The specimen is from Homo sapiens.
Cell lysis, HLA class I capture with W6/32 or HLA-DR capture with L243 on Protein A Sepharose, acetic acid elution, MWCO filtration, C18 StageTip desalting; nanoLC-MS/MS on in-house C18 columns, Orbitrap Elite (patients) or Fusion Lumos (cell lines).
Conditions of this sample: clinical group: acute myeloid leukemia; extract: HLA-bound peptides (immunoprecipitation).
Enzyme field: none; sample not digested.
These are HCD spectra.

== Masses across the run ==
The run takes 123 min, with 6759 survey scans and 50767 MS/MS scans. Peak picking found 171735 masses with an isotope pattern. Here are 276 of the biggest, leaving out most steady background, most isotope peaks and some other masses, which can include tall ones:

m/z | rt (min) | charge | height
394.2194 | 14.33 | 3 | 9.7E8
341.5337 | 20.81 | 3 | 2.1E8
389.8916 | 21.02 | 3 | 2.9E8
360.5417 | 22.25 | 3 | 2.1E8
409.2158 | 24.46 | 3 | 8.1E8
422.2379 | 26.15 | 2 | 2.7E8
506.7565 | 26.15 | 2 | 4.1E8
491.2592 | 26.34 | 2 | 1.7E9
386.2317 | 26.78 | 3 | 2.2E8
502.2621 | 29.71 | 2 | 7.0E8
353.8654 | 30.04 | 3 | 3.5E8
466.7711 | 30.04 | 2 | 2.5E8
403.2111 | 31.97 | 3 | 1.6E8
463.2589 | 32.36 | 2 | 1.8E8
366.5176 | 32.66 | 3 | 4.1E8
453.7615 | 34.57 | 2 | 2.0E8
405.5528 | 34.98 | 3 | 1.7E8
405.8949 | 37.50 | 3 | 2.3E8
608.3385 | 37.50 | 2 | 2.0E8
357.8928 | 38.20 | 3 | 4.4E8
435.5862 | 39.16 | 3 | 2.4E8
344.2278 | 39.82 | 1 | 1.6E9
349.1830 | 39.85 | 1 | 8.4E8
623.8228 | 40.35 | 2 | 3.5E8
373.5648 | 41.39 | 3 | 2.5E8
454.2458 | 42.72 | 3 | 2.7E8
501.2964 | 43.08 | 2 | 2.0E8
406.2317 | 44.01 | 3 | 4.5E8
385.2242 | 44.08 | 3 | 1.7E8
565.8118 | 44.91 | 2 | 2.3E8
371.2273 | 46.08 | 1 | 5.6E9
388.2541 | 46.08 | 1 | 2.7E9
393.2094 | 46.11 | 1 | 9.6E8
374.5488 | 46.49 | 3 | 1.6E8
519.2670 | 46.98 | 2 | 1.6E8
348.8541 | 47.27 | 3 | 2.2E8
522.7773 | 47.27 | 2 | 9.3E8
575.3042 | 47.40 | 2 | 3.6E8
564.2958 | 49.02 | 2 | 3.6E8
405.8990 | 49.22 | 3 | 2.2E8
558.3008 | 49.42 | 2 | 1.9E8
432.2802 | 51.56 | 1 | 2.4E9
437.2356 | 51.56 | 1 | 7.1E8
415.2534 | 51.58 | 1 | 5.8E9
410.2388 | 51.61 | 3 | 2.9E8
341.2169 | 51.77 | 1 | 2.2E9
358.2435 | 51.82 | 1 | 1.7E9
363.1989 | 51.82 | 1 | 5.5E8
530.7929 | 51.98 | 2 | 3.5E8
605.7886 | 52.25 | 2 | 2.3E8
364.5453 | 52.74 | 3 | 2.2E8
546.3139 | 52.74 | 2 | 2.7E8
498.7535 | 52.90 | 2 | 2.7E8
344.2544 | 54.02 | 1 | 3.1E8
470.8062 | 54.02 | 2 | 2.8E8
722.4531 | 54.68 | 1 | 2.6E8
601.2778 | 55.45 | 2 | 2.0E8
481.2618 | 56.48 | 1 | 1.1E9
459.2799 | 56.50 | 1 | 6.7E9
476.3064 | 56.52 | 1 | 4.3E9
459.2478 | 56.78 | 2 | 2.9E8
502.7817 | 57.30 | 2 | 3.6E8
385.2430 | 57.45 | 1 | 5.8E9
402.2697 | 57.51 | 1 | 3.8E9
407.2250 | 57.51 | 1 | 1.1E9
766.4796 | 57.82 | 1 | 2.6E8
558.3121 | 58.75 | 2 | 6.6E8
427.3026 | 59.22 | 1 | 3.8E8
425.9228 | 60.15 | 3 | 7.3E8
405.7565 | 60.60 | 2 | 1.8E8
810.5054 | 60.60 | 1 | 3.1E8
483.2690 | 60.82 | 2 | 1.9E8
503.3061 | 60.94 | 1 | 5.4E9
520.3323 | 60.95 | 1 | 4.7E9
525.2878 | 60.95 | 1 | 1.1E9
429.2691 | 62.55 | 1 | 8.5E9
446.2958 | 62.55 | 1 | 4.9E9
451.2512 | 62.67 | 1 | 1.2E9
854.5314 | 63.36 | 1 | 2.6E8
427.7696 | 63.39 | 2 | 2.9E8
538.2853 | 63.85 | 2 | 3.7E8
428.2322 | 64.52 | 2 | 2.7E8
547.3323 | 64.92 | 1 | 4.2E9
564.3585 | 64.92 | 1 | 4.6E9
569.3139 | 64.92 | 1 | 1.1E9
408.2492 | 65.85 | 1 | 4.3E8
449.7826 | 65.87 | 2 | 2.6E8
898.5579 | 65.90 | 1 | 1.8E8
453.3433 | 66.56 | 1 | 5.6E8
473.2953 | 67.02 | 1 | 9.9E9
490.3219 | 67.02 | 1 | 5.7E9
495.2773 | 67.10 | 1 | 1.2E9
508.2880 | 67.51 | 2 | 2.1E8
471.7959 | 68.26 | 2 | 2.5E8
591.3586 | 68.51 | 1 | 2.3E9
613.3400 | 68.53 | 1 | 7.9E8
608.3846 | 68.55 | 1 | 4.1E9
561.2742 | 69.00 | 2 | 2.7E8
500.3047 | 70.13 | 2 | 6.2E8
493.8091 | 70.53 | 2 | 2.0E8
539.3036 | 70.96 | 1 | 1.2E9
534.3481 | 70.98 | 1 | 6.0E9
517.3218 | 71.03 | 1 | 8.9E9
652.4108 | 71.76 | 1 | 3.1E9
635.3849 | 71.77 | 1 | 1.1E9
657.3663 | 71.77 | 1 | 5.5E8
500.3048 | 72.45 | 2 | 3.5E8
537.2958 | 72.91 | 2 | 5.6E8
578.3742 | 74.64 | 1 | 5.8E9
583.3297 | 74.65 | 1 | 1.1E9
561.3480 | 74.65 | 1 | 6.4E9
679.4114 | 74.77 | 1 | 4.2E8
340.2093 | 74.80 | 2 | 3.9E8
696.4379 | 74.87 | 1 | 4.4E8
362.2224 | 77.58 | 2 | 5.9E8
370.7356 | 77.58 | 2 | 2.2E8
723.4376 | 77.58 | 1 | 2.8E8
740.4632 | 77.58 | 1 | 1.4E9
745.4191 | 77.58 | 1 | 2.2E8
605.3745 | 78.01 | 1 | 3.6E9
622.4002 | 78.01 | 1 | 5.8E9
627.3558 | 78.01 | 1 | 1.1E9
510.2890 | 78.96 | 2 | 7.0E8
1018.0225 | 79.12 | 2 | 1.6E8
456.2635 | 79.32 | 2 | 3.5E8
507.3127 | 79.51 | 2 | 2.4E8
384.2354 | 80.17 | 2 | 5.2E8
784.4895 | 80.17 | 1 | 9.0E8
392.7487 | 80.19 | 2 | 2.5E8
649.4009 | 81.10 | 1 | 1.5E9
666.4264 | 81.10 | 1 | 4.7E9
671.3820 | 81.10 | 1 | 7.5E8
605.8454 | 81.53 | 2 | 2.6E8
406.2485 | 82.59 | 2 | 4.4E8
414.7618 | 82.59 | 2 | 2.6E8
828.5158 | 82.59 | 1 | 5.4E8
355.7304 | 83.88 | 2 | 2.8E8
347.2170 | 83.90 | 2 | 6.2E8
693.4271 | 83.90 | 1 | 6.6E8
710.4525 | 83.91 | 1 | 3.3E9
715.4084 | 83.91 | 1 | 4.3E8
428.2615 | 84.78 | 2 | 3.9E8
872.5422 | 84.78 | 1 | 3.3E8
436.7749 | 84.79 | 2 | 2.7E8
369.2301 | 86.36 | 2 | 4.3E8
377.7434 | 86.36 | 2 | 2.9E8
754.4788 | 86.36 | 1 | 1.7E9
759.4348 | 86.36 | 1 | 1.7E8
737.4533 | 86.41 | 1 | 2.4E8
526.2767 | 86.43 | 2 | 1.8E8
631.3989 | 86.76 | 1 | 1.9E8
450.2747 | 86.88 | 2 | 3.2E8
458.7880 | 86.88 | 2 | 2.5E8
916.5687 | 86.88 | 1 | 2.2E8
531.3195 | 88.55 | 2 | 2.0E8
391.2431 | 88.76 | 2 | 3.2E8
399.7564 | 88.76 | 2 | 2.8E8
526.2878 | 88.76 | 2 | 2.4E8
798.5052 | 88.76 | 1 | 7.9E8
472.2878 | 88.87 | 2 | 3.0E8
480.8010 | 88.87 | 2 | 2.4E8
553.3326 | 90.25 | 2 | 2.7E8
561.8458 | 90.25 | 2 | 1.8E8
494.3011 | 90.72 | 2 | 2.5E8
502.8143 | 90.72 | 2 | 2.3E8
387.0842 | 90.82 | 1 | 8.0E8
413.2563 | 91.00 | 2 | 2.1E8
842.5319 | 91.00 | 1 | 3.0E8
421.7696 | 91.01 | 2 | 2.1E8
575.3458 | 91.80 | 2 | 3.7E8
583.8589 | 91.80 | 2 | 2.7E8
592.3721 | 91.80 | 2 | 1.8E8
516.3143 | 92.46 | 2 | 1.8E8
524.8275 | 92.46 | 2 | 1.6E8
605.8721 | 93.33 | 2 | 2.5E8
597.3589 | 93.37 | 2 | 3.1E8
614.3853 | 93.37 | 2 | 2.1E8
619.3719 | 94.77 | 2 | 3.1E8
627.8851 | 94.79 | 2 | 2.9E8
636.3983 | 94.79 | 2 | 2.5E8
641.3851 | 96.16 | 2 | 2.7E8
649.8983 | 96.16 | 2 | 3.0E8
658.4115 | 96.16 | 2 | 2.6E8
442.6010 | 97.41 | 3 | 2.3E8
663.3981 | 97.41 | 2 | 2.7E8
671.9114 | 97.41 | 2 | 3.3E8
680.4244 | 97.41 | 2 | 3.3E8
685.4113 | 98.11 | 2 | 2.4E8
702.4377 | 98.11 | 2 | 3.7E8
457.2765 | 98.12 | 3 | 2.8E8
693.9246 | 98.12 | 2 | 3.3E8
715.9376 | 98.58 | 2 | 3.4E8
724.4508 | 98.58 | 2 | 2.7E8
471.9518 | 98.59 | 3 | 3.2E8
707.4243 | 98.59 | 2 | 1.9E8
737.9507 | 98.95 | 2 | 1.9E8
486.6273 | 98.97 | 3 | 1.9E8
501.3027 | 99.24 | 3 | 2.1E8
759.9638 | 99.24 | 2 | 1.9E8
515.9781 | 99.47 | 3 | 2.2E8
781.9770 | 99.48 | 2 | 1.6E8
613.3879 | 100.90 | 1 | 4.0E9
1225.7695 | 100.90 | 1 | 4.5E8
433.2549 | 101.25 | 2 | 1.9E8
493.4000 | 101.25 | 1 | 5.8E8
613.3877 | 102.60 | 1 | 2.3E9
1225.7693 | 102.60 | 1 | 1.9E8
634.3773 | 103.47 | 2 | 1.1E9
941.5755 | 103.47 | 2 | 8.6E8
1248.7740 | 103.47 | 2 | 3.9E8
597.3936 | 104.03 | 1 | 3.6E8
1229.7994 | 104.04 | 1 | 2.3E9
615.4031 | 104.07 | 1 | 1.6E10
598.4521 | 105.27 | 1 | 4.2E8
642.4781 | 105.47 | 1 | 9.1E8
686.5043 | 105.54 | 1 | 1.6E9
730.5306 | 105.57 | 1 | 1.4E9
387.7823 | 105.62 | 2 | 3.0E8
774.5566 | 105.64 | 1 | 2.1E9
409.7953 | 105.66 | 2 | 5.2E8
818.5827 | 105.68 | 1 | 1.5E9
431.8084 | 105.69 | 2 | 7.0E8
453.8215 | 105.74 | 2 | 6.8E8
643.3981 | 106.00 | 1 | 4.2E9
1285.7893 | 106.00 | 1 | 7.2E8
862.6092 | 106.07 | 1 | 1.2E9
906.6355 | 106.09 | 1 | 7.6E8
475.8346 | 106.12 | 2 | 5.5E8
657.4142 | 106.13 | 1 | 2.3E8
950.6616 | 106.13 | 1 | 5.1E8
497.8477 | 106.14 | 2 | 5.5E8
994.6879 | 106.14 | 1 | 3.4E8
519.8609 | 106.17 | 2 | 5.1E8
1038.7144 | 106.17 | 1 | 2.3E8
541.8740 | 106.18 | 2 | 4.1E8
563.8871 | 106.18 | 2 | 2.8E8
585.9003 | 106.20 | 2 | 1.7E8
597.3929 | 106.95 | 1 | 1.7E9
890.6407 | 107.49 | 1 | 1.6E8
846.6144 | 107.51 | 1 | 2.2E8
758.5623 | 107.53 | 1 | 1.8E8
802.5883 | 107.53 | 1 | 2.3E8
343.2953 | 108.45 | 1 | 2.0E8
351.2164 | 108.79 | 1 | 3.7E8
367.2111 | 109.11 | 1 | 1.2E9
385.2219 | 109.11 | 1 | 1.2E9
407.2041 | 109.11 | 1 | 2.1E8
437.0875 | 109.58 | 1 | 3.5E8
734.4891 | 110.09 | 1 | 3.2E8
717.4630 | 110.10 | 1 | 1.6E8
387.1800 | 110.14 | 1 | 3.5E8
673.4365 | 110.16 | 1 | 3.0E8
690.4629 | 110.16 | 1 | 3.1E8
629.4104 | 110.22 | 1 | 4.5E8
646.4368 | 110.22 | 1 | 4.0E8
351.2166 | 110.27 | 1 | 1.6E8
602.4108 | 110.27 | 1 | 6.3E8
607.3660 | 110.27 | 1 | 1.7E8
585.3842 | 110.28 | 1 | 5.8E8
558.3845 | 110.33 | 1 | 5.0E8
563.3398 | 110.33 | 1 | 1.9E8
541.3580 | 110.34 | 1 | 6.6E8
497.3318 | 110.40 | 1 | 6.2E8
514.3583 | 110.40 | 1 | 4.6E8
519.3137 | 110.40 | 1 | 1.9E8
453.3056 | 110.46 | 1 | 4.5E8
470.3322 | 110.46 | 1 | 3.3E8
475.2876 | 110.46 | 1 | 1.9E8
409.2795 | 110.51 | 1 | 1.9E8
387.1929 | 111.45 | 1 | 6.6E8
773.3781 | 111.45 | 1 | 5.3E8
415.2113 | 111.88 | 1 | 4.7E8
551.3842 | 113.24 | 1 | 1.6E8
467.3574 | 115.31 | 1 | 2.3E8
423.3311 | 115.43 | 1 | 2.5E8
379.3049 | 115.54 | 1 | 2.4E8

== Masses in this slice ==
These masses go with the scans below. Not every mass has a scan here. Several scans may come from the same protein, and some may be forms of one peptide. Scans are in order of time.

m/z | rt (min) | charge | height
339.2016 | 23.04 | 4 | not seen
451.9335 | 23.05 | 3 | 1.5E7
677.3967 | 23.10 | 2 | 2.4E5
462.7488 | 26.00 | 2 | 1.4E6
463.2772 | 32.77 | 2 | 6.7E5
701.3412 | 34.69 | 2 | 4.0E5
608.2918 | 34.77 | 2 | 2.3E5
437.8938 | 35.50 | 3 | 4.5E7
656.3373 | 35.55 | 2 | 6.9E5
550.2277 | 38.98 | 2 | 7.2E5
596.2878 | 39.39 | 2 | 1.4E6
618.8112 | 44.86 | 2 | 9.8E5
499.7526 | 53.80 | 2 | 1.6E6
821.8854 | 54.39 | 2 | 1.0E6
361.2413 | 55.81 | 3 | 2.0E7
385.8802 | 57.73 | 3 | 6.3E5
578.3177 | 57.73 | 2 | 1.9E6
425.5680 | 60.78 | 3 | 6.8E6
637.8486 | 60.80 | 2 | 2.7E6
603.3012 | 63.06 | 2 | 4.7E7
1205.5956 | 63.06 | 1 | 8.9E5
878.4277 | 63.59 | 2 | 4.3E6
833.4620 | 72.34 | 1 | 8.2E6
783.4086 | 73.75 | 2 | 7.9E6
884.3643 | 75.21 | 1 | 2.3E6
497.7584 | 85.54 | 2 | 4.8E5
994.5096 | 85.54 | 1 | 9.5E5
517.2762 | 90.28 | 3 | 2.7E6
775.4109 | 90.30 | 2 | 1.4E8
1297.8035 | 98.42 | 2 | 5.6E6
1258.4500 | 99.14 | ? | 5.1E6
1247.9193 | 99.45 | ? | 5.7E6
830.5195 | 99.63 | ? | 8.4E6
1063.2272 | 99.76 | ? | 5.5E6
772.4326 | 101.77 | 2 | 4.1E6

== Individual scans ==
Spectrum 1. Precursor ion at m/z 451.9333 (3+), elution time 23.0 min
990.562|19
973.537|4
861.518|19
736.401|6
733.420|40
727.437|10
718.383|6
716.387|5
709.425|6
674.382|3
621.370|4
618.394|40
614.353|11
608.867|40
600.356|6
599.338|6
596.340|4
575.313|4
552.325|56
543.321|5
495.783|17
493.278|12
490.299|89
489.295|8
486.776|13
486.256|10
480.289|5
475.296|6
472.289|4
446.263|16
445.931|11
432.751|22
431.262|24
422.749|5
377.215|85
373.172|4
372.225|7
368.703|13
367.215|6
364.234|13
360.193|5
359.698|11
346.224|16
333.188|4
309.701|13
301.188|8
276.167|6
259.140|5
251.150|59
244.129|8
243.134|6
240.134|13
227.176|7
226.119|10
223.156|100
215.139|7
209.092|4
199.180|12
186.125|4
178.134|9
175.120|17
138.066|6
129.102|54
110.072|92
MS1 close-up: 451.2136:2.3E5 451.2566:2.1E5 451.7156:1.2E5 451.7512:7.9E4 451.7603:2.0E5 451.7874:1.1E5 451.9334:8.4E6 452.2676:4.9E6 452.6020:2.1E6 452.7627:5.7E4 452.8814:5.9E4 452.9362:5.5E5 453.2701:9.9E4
Assignment: HIIEKDKITTR [99%]
Ions assigned: 175.120 = y1+, 276.167 = y2+, 377.215 = y3+, 490.299 = y4+, 618.394 = y5+, 309.701 = y5++, 733.420 = y6+, 367.215 = y6++, 861.518 = y7+, 431.262 = y7++, 990.562 = y8+, 495.783 = y8++, 552.325 = y9++, 608.867 = y10++, 251.150 = b2+, 364.234 = b3+, 493.278 = b4+, 621.370 = b5+, 736.401 = b6+, 368.703 = b6++, 432.751 = b7++, 489.295 = b8++, 259.140 = y2-NH3+, 472.289 = y4-H2O+, 301.188 = y5-NH3++, 422.749 = y7-NH3++, 973.537 = y8-NH3+, 486.776 = y8-H2O++, 543.321 = y9-H2O++, 600.356 = y10-NH3++, 346.224 = b3-H2O+, 718.383 = b6-H2O+, 359.698 = b6-H2O++, 480.289 = b8-H2O++, 223.156 = a2+, 445.931 = p-H2O+++, 199.180 = int. II-CO, 215.139 = int. IT, 227.176 = int. II, 243.134 = int. IE, 244.129 = int. KD, 372.225 = int. KDK, 373.172 = int. EKD, 486.256 = int. IEKD, 110.072 = immonium H, 446.263 = p-H2O+++ isotope

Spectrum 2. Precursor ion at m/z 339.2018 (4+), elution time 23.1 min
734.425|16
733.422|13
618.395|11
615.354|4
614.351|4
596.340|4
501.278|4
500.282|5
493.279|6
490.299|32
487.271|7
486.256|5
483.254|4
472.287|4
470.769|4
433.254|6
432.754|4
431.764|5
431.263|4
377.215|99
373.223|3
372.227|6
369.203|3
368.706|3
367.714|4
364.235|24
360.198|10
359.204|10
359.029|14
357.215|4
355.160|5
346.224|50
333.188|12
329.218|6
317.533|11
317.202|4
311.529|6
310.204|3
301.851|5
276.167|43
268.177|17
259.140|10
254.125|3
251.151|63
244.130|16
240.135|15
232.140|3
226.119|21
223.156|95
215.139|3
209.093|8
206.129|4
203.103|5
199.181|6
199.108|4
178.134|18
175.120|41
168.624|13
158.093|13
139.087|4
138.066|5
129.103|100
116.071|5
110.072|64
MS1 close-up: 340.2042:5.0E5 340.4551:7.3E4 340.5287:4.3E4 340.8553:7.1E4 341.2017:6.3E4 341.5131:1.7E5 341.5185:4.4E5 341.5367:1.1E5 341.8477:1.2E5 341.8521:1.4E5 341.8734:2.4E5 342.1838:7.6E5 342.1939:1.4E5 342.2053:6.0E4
The same neutral mass as scan 1, at another charge and at about the same time. Recurring here: scan 1's b7++, y1+, y2+, y3+, y4+, y5+, y6+ and y7++.
Assignment: HIIEKDKITTR [99%]
Ions assigned: 175.120 = y1+, 276.167 = y2+, 377.215 = y3+, 490.299 = y4+, 618.395 = y5+, 733.422 = y6+, 431.263 = y7++, 251.151 = b2+, 364.235 = b3+, 493.279 = b4+, 368.706 = b6++, 432.754 = b7++, 158.093 = y1-NH3+, 259.140 = y2-NH3+, 359.204 = y3-H2O+, 472.287 = y4-H2O+, 487.271 = y8-NH3++, 346.224 = b3-H2O+, 223.156 = a2+, 203.103 = int. TT, 215.139 = int. IT, 244.130 = int. KD, 357.215 = int. DKI, 372.227 = int. KDK, 486.256 = int. IEKD, 110.072 = immonium H

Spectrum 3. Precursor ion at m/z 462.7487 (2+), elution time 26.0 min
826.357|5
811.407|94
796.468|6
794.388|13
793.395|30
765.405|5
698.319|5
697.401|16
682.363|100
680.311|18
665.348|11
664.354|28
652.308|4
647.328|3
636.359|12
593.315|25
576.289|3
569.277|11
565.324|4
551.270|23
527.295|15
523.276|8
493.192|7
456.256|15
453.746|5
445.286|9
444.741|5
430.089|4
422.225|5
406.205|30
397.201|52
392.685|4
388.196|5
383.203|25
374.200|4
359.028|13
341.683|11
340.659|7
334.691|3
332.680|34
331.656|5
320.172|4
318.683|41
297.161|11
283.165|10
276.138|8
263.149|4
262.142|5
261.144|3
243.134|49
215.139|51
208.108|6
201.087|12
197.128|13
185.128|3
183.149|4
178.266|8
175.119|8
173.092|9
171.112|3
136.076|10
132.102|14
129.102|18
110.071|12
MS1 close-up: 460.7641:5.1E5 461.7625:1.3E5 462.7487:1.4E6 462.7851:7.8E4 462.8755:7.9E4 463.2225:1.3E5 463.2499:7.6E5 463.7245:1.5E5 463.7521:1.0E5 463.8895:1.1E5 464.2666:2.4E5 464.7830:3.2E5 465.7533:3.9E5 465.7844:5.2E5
Assignment: LEGRHAEL [99%]
Ions assigned: 132.102 = y1+, 261.144 = y2+, 682.363 = y6+, 341.683 = y6++, 811.407 = y7+, 406.205 = y7++, 243.134 = b2+, 456.256 = b4+, 593.315 = b5+, 297.161 = b5++, 664.354 = b6+, 332.680 = b6++, 793.395 = b7+, 397.201 = b7++, 576.289 = b5-NH3+, 647.328 = b6-NH3+, 388.196 = b7-H2O++, 215.139 = a2+, 565.324 = a5+, 636.359 = a6+, 765.405 = a7+, 453.746 = p-H2O++, 173.092 = int. AE-CO, 201.087 = int. AE, 422.225 = int. GRHA, 110.071 = immonium H

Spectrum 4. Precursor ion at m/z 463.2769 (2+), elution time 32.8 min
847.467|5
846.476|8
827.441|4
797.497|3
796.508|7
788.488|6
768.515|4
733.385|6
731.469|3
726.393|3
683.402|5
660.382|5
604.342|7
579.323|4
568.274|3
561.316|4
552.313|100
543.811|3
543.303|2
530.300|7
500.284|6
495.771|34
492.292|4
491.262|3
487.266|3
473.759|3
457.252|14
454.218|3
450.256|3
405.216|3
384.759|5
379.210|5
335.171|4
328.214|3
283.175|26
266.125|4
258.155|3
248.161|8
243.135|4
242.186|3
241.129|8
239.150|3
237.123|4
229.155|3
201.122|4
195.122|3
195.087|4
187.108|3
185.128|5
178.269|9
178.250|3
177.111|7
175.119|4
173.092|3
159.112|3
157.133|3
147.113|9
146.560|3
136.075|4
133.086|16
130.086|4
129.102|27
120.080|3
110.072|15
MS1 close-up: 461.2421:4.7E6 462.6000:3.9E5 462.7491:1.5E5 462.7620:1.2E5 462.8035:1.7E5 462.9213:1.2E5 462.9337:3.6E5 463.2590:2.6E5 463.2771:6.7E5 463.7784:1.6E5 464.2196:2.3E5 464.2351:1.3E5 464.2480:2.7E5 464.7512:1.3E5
Assignment: HGAIISVTK [99%]
Ions assigned: 147.113 = y1+, 248.161 = y2+, 731.469 = y7+, 788.488 = y8+, 195.087 = b2+, 266.125 = b3+, 379.210 = b4+, 492.292 = b5+, 579.323 = b6+, 129.102 = y1-H2O+, 130.086 = y1-NH3+, 561.316 = b6-H2O+, 660.382 = b7-H2O+, 110.072 = immonium H

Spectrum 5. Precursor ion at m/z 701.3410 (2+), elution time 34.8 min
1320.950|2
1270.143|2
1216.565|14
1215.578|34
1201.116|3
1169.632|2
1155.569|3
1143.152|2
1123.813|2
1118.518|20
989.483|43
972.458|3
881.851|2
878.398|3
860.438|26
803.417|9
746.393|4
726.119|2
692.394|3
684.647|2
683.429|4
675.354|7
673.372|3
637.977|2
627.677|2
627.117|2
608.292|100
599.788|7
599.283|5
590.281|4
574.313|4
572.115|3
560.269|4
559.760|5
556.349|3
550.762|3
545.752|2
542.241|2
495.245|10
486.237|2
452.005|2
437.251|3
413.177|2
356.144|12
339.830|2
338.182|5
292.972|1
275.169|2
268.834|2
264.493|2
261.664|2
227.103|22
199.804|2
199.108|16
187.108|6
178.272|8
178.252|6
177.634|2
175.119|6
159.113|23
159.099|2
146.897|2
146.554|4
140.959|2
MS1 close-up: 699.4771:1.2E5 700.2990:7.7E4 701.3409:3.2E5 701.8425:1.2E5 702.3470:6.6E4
Assignment: SVPEEGGATHVYR [99%]
Ions assigned: 175.119 = y1+, 338.182 = y2+, 437.251 = y3+, 574.313 = y4+, 675.354 = y5+, 746.393 = y6+, 803.417 = y7+, 860.438 = y8+, 989.483 = y9+, 495.245 = y9++, 1118.518 = y10+, 559.760 = y10++, 1215.578 = y11+, 608.292 = y11++, 187.108 = b2+, 542.241 = b5+, 972.458 = y9-NH3+, 486.237 = y9-H2O++, 550.762 = y10-H2O++, 599.283 = y11-H2O++, 159.113 = a2+, 199.108 = int. PE-CO, 227.103 = int. PE, 356.144 = int. PEE, 599.788 = y11-H2O++ isotope

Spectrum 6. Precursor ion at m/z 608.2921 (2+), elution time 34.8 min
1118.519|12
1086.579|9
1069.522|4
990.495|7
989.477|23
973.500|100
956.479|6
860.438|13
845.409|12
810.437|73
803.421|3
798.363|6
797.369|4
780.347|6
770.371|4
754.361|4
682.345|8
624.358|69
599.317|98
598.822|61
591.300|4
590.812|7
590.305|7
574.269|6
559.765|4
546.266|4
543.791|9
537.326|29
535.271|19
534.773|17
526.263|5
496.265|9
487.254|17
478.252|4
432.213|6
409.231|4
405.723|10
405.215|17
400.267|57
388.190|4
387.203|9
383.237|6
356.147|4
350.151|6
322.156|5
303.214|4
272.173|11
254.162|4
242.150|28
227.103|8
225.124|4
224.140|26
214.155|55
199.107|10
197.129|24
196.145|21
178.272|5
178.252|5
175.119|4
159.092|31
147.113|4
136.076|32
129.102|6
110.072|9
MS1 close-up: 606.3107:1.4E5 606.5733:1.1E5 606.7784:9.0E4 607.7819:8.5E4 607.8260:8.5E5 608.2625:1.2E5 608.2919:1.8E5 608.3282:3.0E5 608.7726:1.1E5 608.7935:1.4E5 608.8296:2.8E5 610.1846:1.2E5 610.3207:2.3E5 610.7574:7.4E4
Relative to scan 5, this peptide measures about 186.10 Da lighter. Recurring here: scan 5's y1+, y7+, y8+, y9+, y10+ and y10++. Moved by the same mass: scan 5's b5+ to 356.147 (b3+ here).
Assignment: PEEGGATHVYR [90%]
Ions assigned: 175.119 = y1+, 803.421 = y7+, 860.438 = y8+, 989.477 = y9+, 1118.519 = y10+, 559.765 = y10++, 227.103 = b2+, 356.147 = b3+, 199.107 = a2+, 110.072 = immonium H, 136.076 = immonium Y
Likely interfering peptide: QLYWSHPRK, 2+, precursor 607.83. Ions: 147.113 = y1+, 242.150 = b2+, 303.214 = y2+, 400.267 = y3+, 405.215 = b3+, 537.326 = y4+, 624.358 = y5+, 810.437 = y6+, 973.500 = y7+, 1086.579 = y8+

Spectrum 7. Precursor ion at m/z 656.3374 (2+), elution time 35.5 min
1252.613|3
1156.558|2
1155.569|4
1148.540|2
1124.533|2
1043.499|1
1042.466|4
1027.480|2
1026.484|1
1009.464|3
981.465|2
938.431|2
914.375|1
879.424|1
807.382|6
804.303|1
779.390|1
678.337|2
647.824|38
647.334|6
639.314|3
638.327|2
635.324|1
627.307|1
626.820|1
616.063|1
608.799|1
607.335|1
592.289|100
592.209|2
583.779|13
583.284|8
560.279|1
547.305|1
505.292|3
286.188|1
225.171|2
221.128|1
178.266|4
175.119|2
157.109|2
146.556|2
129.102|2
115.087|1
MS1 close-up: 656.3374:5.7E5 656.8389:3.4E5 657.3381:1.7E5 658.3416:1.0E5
Assignment: RIYNMEMARK [99%]
Ions assigned: 505.292 = y4+, 879.424 = y7+, 1042.466 = y8+, 1155.569 = y9+, 547.305 = b4+, 678.337 = b5+, 807.382 = b6+, 938.431 = b7+, 1009.464 = b8+, 583.284 = b9++, 129.102 = y1-H2O+, 286.188 = y2-NH3+, 1148.540 = b9-NH3+, 779.390 = a6+, 981.465 = a8+, 647.334 = p-H2O++, 647.824 = p-NH3++

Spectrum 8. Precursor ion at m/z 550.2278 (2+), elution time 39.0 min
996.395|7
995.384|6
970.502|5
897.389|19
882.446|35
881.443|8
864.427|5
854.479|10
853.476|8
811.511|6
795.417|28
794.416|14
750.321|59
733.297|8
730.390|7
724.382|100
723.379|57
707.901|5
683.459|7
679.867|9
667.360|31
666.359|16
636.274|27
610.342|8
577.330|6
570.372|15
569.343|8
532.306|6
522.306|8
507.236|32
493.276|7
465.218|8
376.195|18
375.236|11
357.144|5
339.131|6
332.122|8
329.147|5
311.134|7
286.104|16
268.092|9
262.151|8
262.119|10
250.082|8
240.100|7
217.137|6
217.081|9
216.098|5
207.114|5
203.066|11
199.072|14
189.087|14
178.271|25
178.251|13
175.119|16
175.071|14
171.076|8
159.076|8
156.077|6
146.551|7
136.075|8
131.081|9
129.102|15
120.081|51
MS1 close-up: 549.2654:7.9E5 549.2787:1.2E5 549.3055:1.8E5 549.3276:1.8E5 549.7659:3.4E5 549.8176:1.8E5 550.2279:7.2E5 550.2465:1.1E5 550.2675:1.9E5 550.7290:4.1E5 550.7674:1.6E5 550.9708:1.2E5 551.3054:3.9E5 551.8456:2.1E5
Assignment: DSFNEMNSR [99%]
Ions assigned: 175.119 = y1+, 262.151 = y2+, 376.195 = y3+, 507.236 = y4+, 636.274 = y5+, 750.321 = y6+, 897.389 = y7+, 203.066 = b2+, 733.297 = y6-NH3+, 332.122 = b3-H2O+, 175.071 = a2+, 120.081 = immonium F

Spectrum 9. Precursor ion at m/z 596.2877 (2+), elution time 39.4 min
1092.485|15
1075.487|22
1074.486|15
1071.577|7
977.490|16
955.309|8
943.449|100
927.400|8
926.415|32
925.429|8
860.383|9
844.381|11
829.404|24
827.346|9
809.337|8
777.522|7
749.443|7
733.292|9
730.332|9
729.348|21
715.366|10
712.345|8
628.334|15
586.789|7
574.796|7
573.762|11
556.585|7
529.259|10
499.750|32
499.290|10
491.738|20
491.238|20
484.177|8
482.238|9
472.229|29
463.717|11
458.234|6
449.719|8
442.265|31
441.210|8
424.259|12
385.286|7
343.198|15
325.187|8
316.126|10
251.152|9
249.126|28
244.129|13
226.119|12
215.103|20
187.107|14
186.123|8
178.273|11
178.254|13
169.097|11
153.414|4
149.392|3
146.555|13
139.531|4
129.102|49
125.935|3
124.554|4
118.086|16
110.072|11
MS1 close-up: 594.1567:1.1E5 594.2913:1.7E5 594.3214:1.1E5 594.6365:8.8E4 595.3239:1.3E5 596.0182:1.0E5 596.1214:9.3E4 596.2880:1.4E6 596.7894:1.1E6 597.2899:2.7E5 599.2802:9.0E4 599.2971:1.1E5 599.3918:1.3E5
Assignment: VDKVGESNNMV [99%]
Ions assigned: 118.086 = y1+, 249.126 = y2+, 1092.485 = y10+, 215.103 = b2+, 343.198 = b3+, 442.265 = b4+, 499.290 = b5+, 628.334 = b6+, 715.366 = b7+, 829.404 = b8+, 943.449 = b9+, 472.229 = b9++, 1074.486 = b10+, 733.292 = y7-NH3+, 1075.487 = y10-NH3+, 325.187 = b3-H2O+, 424.259 = b4-H2O+, 925.429 = b9-H2O+, 926.415 = b9-NH3+, 463.717 = b9-NH3++, 187.107 = a2+, 244.129 = int. DK, 316.126 = int. SNN

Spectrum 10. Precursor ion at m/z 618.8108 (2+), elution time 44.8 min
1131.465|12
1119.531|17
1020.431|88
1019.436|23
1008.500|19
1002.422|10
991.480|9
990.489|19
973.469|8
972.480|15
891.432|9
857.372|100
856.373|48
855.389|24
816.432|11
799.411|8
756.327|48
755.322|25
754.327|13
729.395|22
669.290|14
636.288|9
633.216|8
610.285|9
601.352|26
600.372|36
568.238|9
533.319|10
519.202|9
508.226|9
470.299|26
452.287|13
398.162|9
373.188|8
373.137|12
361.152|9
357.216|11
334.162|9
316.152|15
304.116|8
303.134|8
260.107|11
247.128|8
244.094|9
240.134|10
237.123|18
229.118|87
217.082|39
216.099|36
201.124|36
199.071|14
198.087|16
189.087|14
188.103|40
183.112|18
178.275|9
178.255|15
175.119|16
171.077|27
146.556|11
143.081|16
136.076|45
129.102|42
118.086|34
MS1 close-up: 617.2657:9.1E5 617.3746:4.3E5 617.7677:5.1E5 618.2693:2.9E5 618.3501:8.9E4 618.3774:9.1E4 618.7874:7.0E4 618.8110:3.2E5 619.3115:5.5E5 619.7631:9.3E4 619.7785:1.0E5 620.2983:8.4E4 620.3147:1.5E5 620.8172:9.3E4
Assignment: VEKIMQSSSEV [99%]
Ions assigned: 118.086 = y1+, 247.128 = y2+, 334.162 = y3+, 508.226 = y5+, 636.288 = y6+, 1008.500 = y9+, 229.118 = b2+, 357.216 = b3+, 470.299 = b4+, 729.395 = b6+, 816.432 = b7+, 990.489 = b9+, 1119.531 = b10+, 316.152 = y3-H2O+, 991.480 = y9-NH3+, 452.287 = b4-H2O+, 799.411 = b7-NH3+, 972.480 = b9-H2O+, 973.469 = b9-NH3+, 201.124 = a2+, 304.116 = int. SSE, 373.188 = int. IMQ

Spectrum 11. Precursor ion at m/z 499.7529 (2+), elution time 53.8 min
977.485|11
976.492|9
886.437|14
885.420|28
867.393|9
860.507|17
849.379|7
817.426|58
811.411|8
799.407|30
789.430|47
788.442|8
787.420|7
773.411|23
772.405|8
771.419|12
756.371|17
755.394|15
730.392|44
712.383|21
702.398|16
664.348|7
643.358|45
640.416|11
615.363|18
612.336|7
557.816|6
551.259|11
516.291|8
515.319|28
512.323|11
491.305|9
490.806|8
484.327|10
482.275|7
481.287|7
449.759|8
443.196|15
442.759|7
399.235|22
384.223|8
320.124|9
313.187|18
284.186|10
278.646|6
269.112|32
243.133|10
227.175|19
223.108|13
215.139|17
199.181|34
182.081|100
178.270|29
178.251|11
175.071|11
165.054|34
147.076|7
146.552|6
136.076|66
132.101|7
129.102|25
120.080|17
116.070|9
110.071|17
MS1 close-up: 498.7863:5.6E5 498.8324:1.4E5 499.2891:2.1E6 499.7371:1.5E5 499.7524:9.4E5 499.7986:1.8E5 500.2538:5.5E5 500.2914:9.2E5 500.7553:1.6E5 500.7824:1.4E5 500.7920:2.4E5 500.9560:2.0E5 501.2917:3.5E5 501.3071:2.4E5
Assignment: IERIMSSY [99%]
Ions assigned: 182.081 = y1+, 269.112 = y2+, 756.371 = y6+, 885.420 = y7+, 243.133 = b2+, 399.235 = b3+, 512.323 = b4+, 643.358 = b5+, 730.392 = b6+, 817.426 = b7+, 867.393 = y7-H2O+, 712.383 = b6-H2O+, 799.407 = b7-H2O+, 215.139 = a2+, 484.327 = a4+, 615.363 = a5+, 702.398 = a6+, 789.430 = a7+, 147.076 = int. SS-CO, 175.071 = int. SS, 136.076 = immonium Y

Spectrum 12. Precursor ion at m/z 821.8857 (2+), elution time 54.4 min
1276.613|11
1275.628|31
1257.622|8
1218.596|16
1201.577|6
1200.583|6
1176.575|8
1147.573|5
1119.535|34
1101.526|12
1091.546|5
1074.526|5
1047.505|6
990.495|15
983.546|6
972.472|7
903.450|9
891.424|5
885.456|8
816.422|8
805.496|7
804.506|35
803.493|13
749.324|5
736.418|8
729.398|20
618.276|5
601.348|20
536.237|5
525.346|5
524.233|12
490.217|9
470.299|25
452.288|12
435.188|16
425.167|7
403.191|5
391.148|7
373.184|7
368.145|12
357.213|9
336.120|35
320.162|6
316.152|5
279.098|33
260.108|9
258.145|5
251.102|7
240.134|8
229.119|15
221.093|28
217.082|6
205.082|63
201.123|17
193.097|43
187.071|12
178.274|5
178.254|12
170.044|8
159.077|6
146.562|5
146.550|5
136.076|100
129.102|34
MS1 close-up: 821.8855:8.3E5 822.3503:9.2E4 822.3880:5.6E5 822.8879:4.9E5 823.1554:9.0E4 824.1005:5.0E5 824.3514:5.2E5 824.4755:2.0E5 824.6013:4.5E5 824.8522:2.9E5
Against scan 10, this peptide measures about 406.15 Da heavier. Recurring here: that scan's b2+, b3+, b4+, b6+, b7+, b9+ and b10+. Shifted by that mass: that scan's y1+ to 524.233 (y5+ here).
Assignment: VEKIMQSSSEVGYDA [99%]
Ions assigned: 205.082 = y2+, 368.145 = y3+, 425.167 = y4+, 524.233 = y5+, 229.119 = b2+, 357.213 = b3+, 470.299 = b4+, 729.398 = b6+, 816.422 = b7+, 903.450 = b8+, 990.495 = b9+, 1119.535 = b10+, 1218.596 = b11+, 1275.628 = b12+, 187.071 = y2-H2O+, 452.288 = b4-H2O+, 885.456 = b8-H2O+, 972.472 = b9-H2O+, 1101.526 = b10-H2O+, 1200.583 = b11-H2O+, 1201.577 = b11-NH3+, 1257.622 = b12-H2O+, 201.123 = a2+, 1091.546 = a10+, 193.097 = int. GY-CO, 217.082 = int. SE, 221.093 = int. GY, 240.134 = int. EK-H2O, 251.102 = int. YD-CO, 258.145 = int. EK, 260.108 = int. MQ, 279.098 = int. YD, 316.152 = int. SEV, 320.162 = int. VGY, 336.120 = int. GYD, 391.148 = int. SSSE, 435.188 = int. VGYD, 136.076 = immonium Y

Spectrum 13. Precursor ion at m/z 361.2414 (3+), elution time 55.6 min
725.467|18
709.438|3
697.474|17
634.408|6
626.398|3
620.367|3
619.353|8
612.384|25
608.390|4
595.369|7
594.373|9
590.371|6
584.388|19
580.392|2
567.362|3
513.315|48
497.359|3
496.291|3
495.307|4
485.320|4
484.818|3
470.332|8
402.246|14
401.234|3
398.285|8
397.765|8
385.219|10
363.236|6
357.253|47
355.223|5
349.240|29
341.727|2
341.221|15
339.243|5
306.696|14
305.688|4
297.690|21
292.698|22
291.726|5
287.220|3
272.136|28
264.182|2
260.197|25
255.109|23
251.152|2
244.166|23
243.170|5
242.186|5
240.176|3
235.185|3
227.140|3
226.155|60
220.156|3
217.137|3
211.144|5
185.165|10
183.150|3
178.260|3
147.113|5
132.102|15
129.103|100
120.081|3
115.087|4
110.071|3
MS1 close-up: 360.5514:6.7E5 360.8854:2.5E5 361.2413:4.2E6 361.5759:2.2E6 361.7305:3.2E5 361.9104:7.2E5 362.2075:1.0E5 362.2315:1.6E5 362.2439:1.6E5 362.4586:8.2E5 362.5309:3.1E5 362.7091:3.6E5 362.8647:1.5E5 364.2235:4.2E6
Assignment: DRLKVIPKL [99%]
Ions assigned: 132.102 = y1+, 260.197 = y2+, 357.253 = y3+, 470.332 = y4+, 272.136 = b2+, 385.219 = b3+, 513.315 = b4+, 612.384 = b5+, 306.696 = b5++, 725.467 = b6+, 363.236 = b6++, 242.186 = y2-H2O+, 243.170 = y2-NH3+, 255.109 = b2-NH3+, 495.307 = b4-H2O+, 496.291 = b4-NH3+, 594.373 = b5-H2O+, 297.690 = b5-H2O++, 485.320 = a4+, 584.388 = a5+, 697.474 = a6+, 183.150 = int. IP-CO, 211.144 = int. IP, 226.155 = int. PK, 398.285 = int. RLK, 497.359 = int. RLKV

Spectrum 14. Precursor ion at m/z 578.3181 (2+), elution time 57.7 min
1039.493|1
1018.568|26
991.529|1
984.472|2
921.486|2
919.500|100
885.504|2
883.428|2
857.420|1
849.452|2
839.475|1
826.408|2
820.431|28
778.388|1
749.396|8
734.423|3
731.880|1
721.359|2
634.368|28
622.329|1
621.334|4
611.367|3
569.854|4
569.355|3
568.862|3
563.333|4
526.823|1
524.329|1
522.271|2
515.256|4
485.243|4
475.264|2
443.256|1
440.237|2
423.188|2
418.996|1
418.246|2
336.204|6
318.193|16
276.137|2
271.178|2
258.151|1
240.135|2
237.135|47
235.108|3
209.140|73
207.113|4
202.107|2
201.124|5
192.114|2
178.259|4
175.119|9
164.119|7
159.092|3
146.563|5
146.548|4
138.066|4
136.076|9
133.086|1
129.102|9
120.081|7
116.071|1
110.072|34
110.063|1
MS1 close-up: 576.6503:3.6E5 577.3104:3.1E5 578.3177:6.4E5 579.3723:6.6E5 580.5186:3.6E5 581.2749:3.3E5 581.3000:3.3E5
Assignment: HVVADAGAFLR [99%]
Ions assigned: 175.119 = y1+, 563.333 = y5+, 634.368 = y6+, 749.396 = y7+, 820.431 = y8+, 919.500 = y9+, 1018.568 = y10+, 237.135 = b2+, 336.204 = b3+, 522.271 = b5+, 721.359 = b8+, 271.178 = y2-NH3+, 418.246 = y3-NH3+, 318.193 = b3-H2O+, 209.140 = a2+, 276.137 = int. GAF, 110.072 = immonium H, 120.081 = immonium F

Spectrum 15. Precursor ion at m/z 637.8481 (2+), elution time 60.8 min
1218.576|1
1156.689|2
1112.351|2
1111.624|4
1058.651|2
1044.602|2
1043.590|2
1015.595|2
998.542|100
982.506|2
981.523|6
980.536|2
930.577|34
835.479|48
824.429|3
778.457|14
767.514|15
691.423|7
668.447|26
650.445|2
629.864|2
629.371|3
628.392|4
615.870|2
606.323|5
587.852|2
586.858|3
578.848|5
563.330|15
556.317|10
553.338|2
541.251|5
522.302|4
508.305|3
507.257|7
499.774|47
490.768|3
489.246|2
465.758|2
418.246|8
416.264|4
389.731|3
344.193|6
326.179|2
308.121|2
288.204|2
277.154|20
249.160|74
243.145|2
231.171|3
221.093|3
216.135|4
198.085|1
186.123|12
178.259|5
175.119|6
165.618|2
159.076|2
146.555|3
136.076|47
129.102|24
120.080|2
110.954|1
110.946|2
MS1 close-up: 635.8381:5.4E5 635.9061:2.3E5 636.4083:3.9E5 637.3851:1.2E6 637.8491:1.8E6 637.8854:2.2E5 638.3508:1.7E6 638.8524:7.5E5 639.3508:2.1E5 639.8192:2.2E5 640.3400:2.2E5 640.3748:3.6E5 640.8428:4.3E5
Assignment: YIYGSKFQLR [99%]
Ions assigned: 175.119 = y1+, 288.204 = y2+, 416.264 = y3+, 563.330 = y4+, 691.423 = y5+, 778.457 = y6+, 389.731 = y6++, 835.479 = y7+, 418.246 = y7++, 998.542 = y8+, 499.774 = y8++, 1111.624 = y9+, 556.317 = y9++, 277.154 = b2+, 980.536 = y8-H2O+, 981.523 = y8-NH3+, 490.768 = y8-H2O++, 249.160 = a2+, 216.135 = int. SK, 221.093 = int. YG, 120.080 = immonium F, 136.076 = immonium Y

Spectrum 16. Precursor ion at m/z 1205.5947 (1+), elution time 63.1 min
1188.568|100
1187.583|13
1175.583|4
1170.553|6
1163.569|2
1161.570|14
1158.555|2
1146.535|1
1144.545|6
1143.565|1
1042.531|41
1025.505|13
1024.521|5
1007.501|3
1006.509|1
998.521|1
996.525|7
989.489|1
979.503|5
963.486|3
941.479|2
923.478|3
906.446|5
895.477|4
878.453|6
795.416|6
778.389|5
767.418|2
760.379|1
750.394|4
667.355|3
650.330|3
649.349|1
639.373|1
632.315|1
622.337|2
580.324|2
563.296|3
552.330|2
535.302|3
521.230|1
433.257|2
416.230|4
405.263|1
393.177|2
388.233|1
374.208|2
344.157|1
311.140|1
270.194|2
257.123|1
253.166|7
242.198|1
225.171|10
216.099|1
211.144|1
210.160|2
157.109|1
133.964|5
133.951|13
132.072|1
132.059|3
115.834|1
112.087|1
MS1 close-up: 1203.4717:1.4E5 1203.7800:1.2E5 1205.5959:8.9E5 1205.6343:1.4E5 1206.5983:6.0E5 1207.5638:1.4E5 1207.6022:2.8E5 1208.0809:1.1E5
Assignment: RLYFSQQTY [99%]
Ions assigned: 270.194 = b2+, 433.257 = b3+, 580.324 = b4+, 667.355 = b5+, 795.416 = b6+, 923.478 = b7+, 1024.521 = b8+, 393.177 = y3-H2O+, 521.230 = y4-H2O+, 563.296 = b4-NH3+, 649.349 = b5-H2O+, 650.330 = b5-NH3+, 778.389 = b6-NH3+, 906.446 = b7-NH3+, 1006.509 = b8-H2O+, 1007.501 = b8-NH3+, 242.198 = a2+, 405.263 = a3+, 552.330 = a4+, 767.418 = a6+, 895.477 = a7+, 996.525 = a8+, 1187.583 = p-H2O+, 1188.568 = p-NH3+, 216.099 = int. SQ, 257.123 = int. QQ, 311.140 = int. YF, 344.157 = int. SQQ, 112.087 = immonium R-NH3

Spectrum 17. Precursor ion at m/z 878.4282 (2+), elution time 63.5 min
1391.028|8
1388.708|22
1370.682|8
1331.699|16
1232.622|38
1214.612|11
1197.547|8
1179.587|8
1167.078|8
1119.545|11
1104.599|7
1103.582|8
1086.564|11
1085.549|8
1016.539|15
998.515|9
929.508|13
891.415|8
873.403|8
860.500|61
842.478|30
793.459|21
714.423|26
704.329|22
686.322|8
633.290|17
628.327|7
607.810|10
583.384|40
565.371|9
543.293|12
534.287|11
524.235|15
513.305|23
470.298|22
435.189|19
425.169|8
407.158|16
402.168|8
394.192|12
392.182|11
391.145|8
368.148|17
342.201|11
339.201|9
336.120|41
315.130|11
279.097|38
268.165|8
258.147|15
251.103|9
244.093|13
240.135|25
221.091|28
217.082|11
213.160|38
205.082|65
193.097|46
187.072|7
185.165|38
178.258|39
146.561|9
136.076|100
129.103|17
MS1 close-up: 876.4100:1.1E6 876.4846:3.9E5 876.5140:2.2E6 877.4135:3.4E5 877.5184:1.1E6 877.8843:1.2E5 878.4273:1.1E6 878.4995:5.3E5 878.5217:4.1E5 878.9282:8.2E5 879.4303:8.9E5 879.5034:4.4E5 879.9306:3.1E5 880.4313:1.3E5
Against scan 12, this peptide measures about 113.08 Da heavier. The peaks in common include that scan's y2+, y3+, y4+ and y5+. Moved by the same mass: scan 12's b2+ to 342.201 (b3+ here), b3+ to 470.298 (b4+ here), b4+ to 583.384 (b5+ here), b6+ to 842.478 (b7+ here), b7+ to 929.508 (b8+ here).
Assignment: IVEKIMQSSSEVGYDA [99%]
Ions assigned: 205.082 = y2+, 368.148 = y3+, 425.169 = y4+, 524.235 = y5+, 213.160 = b2+, 342.201 = b3+, 470.298 = b4+, 583.384 = b5+, 714.423 = b6+, 842.478 = b7+, 929.508 = b8+, 1016.539 = b9+, 1103.582 = b10+, 1232.622 = b11+, 1331.699 = b12+, 1388.708 = b13+, 187.072 = y2-H2O+, 407.158 = y4-H2O+, 565.371 = b5-H2O+, 998.515 = b9-H2O+, 1085.549 = b10-H2O+, 1086.564 = b10-NH3+, 543.293 = b10-H2O++, 1214.612 = b11-H2O+, 607.810 = b11-H2O++, 1370.682 = b13-H2O+, 185.165 = a2+, 193.097 = int. GY-CO, 217.082 = int. SE, 221.091 = int. GY, 240.135 = int. EK-H2O, 251.103 = int. YD-CO, 258.147 = int. EK, 279.097 = int. YD, 336.120 = int. GYD, 391.145 = int. SSSE, 435.189 = int. VGYD, 136.076 = immonium Y

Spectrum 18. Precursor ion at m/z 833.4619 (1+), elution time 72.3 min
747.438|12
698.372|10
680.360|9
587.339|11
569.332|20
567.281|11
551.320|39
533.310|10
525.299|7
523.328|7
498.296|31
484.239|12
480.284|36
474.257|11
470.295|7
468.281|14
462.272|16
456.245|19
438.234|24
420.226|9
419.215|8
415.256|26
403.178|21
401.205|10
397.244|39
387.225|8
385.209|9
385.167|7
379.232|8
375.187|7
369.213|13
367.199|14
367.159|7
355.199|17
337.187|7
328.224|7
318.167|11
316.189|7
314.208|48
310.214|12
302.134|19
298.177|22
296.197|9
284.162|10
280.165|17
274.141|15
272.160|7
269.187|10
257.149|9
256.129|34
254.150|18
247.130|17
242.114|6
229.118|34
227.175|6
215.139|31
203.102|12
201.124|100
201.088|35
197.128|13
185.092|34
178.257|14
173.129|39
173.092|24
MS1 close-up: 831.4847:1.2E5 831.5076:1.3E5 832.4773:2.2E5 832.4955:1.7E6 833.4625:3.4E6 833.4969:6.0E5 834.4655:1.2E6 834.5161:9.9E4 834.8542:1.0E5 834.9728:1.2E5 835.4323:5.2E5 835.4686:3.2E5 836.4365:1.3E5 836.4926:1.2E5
Assignment: SLLTTAEV [99%]
Ions assigned: 247.130 = y2+, 318.167 = y3+, 419.215 = y4+, 201.124 = b2+, 314.208 = b3+, 415.256 = b4+, 587.339 = b6+, 229.118 = y2-H2O+, 401.205 = y4-H2O+, 397.244 = b4-H2O+, 498.296 = b5-H2O+, 569.332 = b6-H2O+, 698.372 = b7-H2O+, 173.129 = a2+, 256.129 = int. TTA-H2O, 274.141 = int. TTA, 298.177 = int. LTT-H2O, 302.134 = int. TAE, 310.214 = int. LLT-H2O, 316.189 = int. LTT, 328.224 = int. LLT, 387.225 = int. LTTA

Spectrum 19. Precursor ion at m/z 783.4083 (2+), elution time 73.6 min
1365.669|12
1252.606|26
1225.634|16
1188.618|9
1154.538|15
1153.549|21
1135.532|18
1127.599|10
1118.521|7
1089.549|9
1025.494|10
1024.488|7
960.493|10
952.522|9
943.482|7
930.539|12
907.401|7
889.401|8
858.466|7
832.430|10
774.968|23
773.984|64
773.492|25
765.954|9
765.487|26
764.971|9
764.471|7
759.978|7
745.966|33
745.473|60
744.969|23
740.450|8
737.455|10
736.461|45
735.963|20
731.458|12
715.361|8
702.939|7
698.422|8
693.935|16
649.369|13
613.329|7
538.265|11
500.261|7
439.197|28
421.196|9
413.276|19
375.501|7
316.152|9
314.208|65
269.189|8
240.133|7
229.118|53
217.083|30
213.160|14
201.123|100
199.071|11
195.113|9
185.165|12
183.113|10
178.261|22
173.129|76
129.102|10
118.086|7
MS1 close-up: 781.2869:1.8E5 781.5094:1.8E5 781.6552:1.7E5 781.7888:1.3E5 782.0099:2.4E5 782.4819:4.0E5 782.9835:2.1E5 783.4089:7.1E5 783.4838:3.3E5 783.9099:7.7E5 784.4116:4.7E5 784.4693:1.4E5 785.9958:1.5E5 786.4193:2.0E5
Assignment: SLIVEKIM(ox)QSSSEV [99%]
Ions assigned: 118.086 = y1+, 421.196 = y4+, 1024.488 = y9+, 1153.549 = y10+, 1252.606 = y11+, 1365.669 = y12+, 201.123 = b2+, 314.208 = b3+, 413.276 = b4+, 930.539 = b8+, 229.118 = y2-H2O+, 316.152 = y3-H2O+, 960.493 = y9-CH4SO+, 1089.549 = y10-CH4SO+, 1135.532 = y10-H2O+, 1188.618 = y11-CH4SO+, 183.113 = b2-H2O+, 765.487 = b7-H2O+, 1127.599 = b10-H2O+, 173.129 = a2+, 185.165 = int. IV-CO, 199.071 = int. SE-H2O, 213.160 = int. IV, 217.083 = int. SE

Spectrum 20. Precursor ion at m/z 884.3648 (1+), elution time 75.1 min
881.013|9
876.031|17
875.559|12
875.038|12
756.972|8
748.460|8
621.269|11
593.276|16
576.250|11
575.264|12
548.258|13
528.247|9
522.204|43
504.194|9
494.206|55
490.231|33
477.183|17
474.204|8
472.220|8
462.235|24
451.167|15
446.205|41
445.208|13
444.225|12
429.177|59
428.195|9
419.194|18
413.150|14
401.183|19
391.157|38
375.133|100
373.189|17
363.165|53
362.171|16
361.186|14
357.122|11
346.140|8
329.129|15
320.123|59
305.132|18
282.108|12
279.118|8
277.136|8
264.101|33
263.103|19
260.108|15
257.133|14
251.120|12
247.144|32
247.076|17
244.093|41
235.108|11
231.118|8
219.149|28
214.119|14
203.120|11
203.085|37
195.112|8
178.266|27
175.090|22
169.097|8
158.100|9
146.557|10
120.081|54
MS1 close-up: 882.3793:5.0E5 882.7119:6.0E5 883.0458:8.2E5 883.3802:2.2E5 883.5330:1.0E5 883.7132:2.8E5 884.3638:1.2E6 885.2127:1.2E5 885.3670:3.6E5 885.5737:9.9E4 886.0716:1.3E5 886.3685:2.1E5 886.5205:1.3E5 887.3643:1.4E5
Assignment: MAGDFVNM [98%]
Ions assigned: 264.101 = y2+, 363.165 = y3+, 203.085 = b2+, 260.108 = b3+, 375.133 = b4+, 522.204 = b5+, 621.269 = b6+, 357.122 = b4-H2O+, 504.194 = b5-H2O+, 175.090 = a2+, 494.206 = a5+, 593.276 = a6+, 244.093 = int. AGD, 320.123 = int. GDF, 361.186 = int. FVN, 362.171 = int. DFV, 419.194 = int. GDFV, 120.081 = immonium F

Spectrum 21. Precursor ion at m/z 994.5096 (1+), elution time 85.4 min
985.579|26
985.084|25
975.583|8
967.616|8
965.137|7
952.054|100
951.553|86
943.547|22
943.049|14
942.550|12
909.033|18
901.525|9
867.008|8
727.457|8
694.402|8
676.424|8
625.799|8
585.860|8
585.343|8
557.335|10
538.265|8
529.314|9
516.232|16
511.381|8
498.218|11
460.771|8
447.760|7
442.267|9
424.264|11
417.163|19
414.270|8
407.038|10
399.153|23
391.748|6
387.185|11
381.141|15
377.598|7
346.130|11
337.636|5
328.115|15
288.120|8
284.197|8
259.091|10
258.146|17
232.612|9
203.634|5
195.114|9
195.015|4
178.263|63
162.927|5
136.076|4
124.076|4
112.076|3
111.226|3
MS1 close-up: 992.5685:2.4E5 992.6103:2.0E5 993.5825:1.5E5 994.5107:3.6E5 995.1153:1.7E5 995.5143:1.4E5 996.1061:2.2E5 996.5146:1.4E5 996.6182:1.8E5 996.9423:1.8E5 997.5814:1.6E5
Assignment: EESAVLALY [90%]
Ions assigned: 259.091 = b2+, 346.130 = b3+, 417.163 = b4+, 516.232 = b5+, 399.153 = b4-H2O+, 498.218 = b5-H2O+, 136.076 = immonium Y

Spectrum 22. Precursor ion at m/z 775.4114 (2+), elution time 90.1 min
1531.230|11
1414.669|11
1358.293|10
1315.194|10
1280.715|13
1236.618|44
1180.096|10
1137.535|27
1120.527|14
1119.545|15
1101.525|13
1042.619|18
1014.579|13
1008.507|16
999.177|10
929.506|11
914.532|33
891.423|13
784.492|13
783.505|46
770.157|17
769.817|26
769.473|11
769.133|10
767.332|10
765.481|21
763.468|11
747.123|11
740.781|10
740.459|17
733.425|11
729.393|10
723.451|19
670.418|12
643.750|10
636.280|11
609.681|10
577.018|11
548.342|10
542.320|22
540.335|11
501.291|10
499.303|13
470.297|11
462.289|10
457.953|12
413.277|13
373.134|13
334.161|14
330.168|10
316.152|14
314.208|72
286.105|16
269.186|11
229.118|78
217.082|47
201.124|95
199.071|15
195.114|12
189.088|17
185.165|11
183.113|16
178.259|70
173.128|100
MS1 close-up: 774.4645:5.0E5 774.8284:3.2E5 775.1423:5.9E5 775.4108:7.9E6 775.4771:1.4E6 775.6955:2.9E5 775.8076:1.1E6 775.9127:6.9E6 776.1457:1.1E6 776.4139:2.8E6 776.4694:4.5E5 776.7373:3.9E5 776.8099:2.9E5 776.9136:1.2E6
Against scan 19, this peptide measures about 15.99 Da lighter. Shared peaks include that scan's b2+, b3+ and b4+. Moved by the same mass: scan 19's b8+ to 914.532, y9+ to 1008.507, y10+ to 1137.535, y11+ to 1236.618.
Assignment: SLIVEKIMQSSSEV [99%]
Ions assigned: 334.161 = y3+, 636.280 = y6+, 767.332 = y7+, 1008.507 = y9+, 1137.535 = y10+, 1236.618 = y11+, 201.124 = b2+, 314.208 = b3+, 413.277 = b4+, 542.320 = b5+, 670.418 = b6+, 783.505 = b7+, 914.532 = b8+, 229.118 = y2-H2O+, 316.152 = y3-H2O+, 1119.545 = y10-H2O+, 1120.527 = y10-NH3+, 183.113 = b2-H2O+, 765.481 = b7-H2O+, 173.128 = a2+, 189.088 = int. SE-CO, 199.071 = int. SE-H2O, 217.082 = int. SE, 470.297 = int. IVEK

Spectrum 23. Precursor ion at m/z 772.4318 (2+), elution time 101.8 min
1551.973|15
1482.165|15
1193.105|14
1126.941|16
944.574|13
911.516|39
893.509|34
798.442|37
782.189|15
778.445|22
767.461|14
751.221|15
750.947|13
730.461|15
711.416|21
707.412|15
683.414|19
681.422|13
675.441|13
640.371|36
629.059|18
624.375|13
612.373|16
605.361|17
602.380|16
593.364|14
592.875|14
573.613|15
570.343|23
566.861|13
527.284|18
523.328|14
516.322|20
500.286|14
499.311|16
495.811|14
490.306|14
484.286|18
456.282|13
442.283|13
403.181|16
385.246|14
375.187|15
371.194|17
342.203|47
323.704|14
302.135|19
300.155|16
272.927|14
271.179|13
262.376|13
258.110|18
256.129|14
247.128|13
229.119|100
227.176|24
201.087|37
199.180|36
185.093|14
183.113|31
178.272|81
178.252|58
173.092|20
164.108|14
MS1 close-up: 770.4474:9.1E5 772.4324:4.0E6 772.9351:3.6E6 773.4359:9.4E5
Assignment: LLDAAGVASLLTTAEV [99%]
Ions assigned: 247.128 = y2+, 227.176 = b2+, 342.203 = b3+, 484.286 = b5+, 640.371 = b7+, 711.416 = b8+, 798.442 = b9+, 911.516 = b10+, 229.119 = y2-H2O+, 300.155 = y3-H2O+, 893.509 = b10-H2O+, 199.180 = a2+, 456.282 = a5+, 612.373 = a7+, 683.414 = a8+, 258.110 = int. DAA, 302.135 = int. TAE, 371.194 = int. LDAA, 385.246 = int. ASLL

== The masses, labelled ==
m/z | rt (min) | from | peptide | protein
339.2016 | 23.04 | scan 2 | HIIEKDKITTR | PSMB3
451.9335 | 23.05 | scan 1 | HIIEKDKITTR | PSMB3
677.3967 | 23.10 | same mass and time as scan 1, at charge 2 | HIIEKDKITTR | PSMB3
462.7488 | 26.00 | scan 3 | LEGRHAEL | APOBEC3G
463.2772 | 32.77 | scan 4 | HGAIISVTK | POP4
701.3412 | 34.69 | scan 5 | SVPEEGGATHVYR | AKIP1
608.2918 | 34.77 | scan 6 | PEEGGATHVYR | AKIP1
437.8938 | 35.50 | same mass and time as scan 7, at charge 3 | RIYNMEMARK | MRPS21
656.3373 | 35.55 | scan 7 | RIYNMEMARK | MRPS21
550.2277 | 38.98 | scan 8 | DSFNEMNSR | ARMC1
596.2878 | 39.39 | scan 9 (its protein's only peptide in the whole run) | VDKVGESNNMV | GOLT1B (rests on one peptide)
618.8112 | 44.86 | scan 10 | VEKIMQSSSEV | HSPD1
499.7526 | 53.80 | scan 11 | IERIMSSY | ABCD1 (or a close relative)
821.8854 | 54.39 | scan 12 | VEKIMQSSSEVGYDA | HSPD1
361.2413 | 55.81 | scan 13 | DRLKVIPKL | POP4
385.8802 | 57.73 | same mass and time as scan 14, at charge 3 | HVVADAGAFLR | NOB1
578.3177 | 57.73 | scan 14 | HVVADAGAFLR | NOB1
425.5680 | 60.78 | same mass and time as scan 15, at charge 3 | YIYGSKFQLR | POP4
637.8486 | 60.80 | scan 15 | YIYGSKFQLR | POP4
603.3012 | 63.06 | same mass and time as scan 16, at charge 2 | RLYFSQQTY | ABCD1
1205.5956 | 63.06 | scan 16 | RLYFSQQTY | ABCD1
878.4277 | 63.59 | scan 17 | IVEKIMQSSSEVGYDA | HSPD1
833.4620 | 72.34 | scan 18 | SLLTTAEV | HSPD1
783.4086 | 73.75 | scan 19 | SLIVEKIM(ox)QSSSEV | HSPD1
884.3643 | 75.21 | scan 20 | MAGDFVNM | HSPD1
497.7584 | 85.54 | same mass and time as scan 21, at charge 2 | EESAVLALY | UBR2
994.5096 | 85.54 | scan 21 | EESAVLALY | UBR2
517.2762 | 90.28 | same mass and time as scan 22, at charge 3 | SLIVEKIMQSSSEV | HSPD1
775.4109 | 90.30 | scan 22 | SLIVEKIMQSSSEV | HSPD1
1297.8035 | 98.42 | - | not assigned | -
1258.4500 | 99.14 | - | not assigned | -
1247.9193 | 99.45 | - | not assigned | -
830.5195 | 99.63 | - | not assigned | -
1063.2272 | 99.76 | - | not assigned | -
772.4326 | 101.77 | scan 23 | LLDAAGVASLLTTAEV | HSPD1

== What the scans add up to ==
- Scans 4, 13 and 15: 3 peptides of Ribonuclease P protein subunit p29 (POP4, O95707). These scans cover residues 136-144, 172-180 and 194-203 of its 220 residues.
- Scans 5 and 6: 2 peptides of A-kinase-interacting protein 1 (AKIP1, Q9NQ31). These scans cover residues 106-118 of its 210 residues.
- Scans 10, 12, 17, 18, 19, 20, 22 and 23: 7 peptides of 60 kDa heat shock protein, mitochondrial (HSPD1, P10809). These scans cover residues 488-513 and 529-544 of its 573 residues.
- Scans 11 and 16: 2 peptides of ATP-binding cassette sub-family D member 1 (ABCD1, P33897). These scans cover residues 172-180 and 399-406 of its 745 residues. 1 of the peptides could also come from a close relative.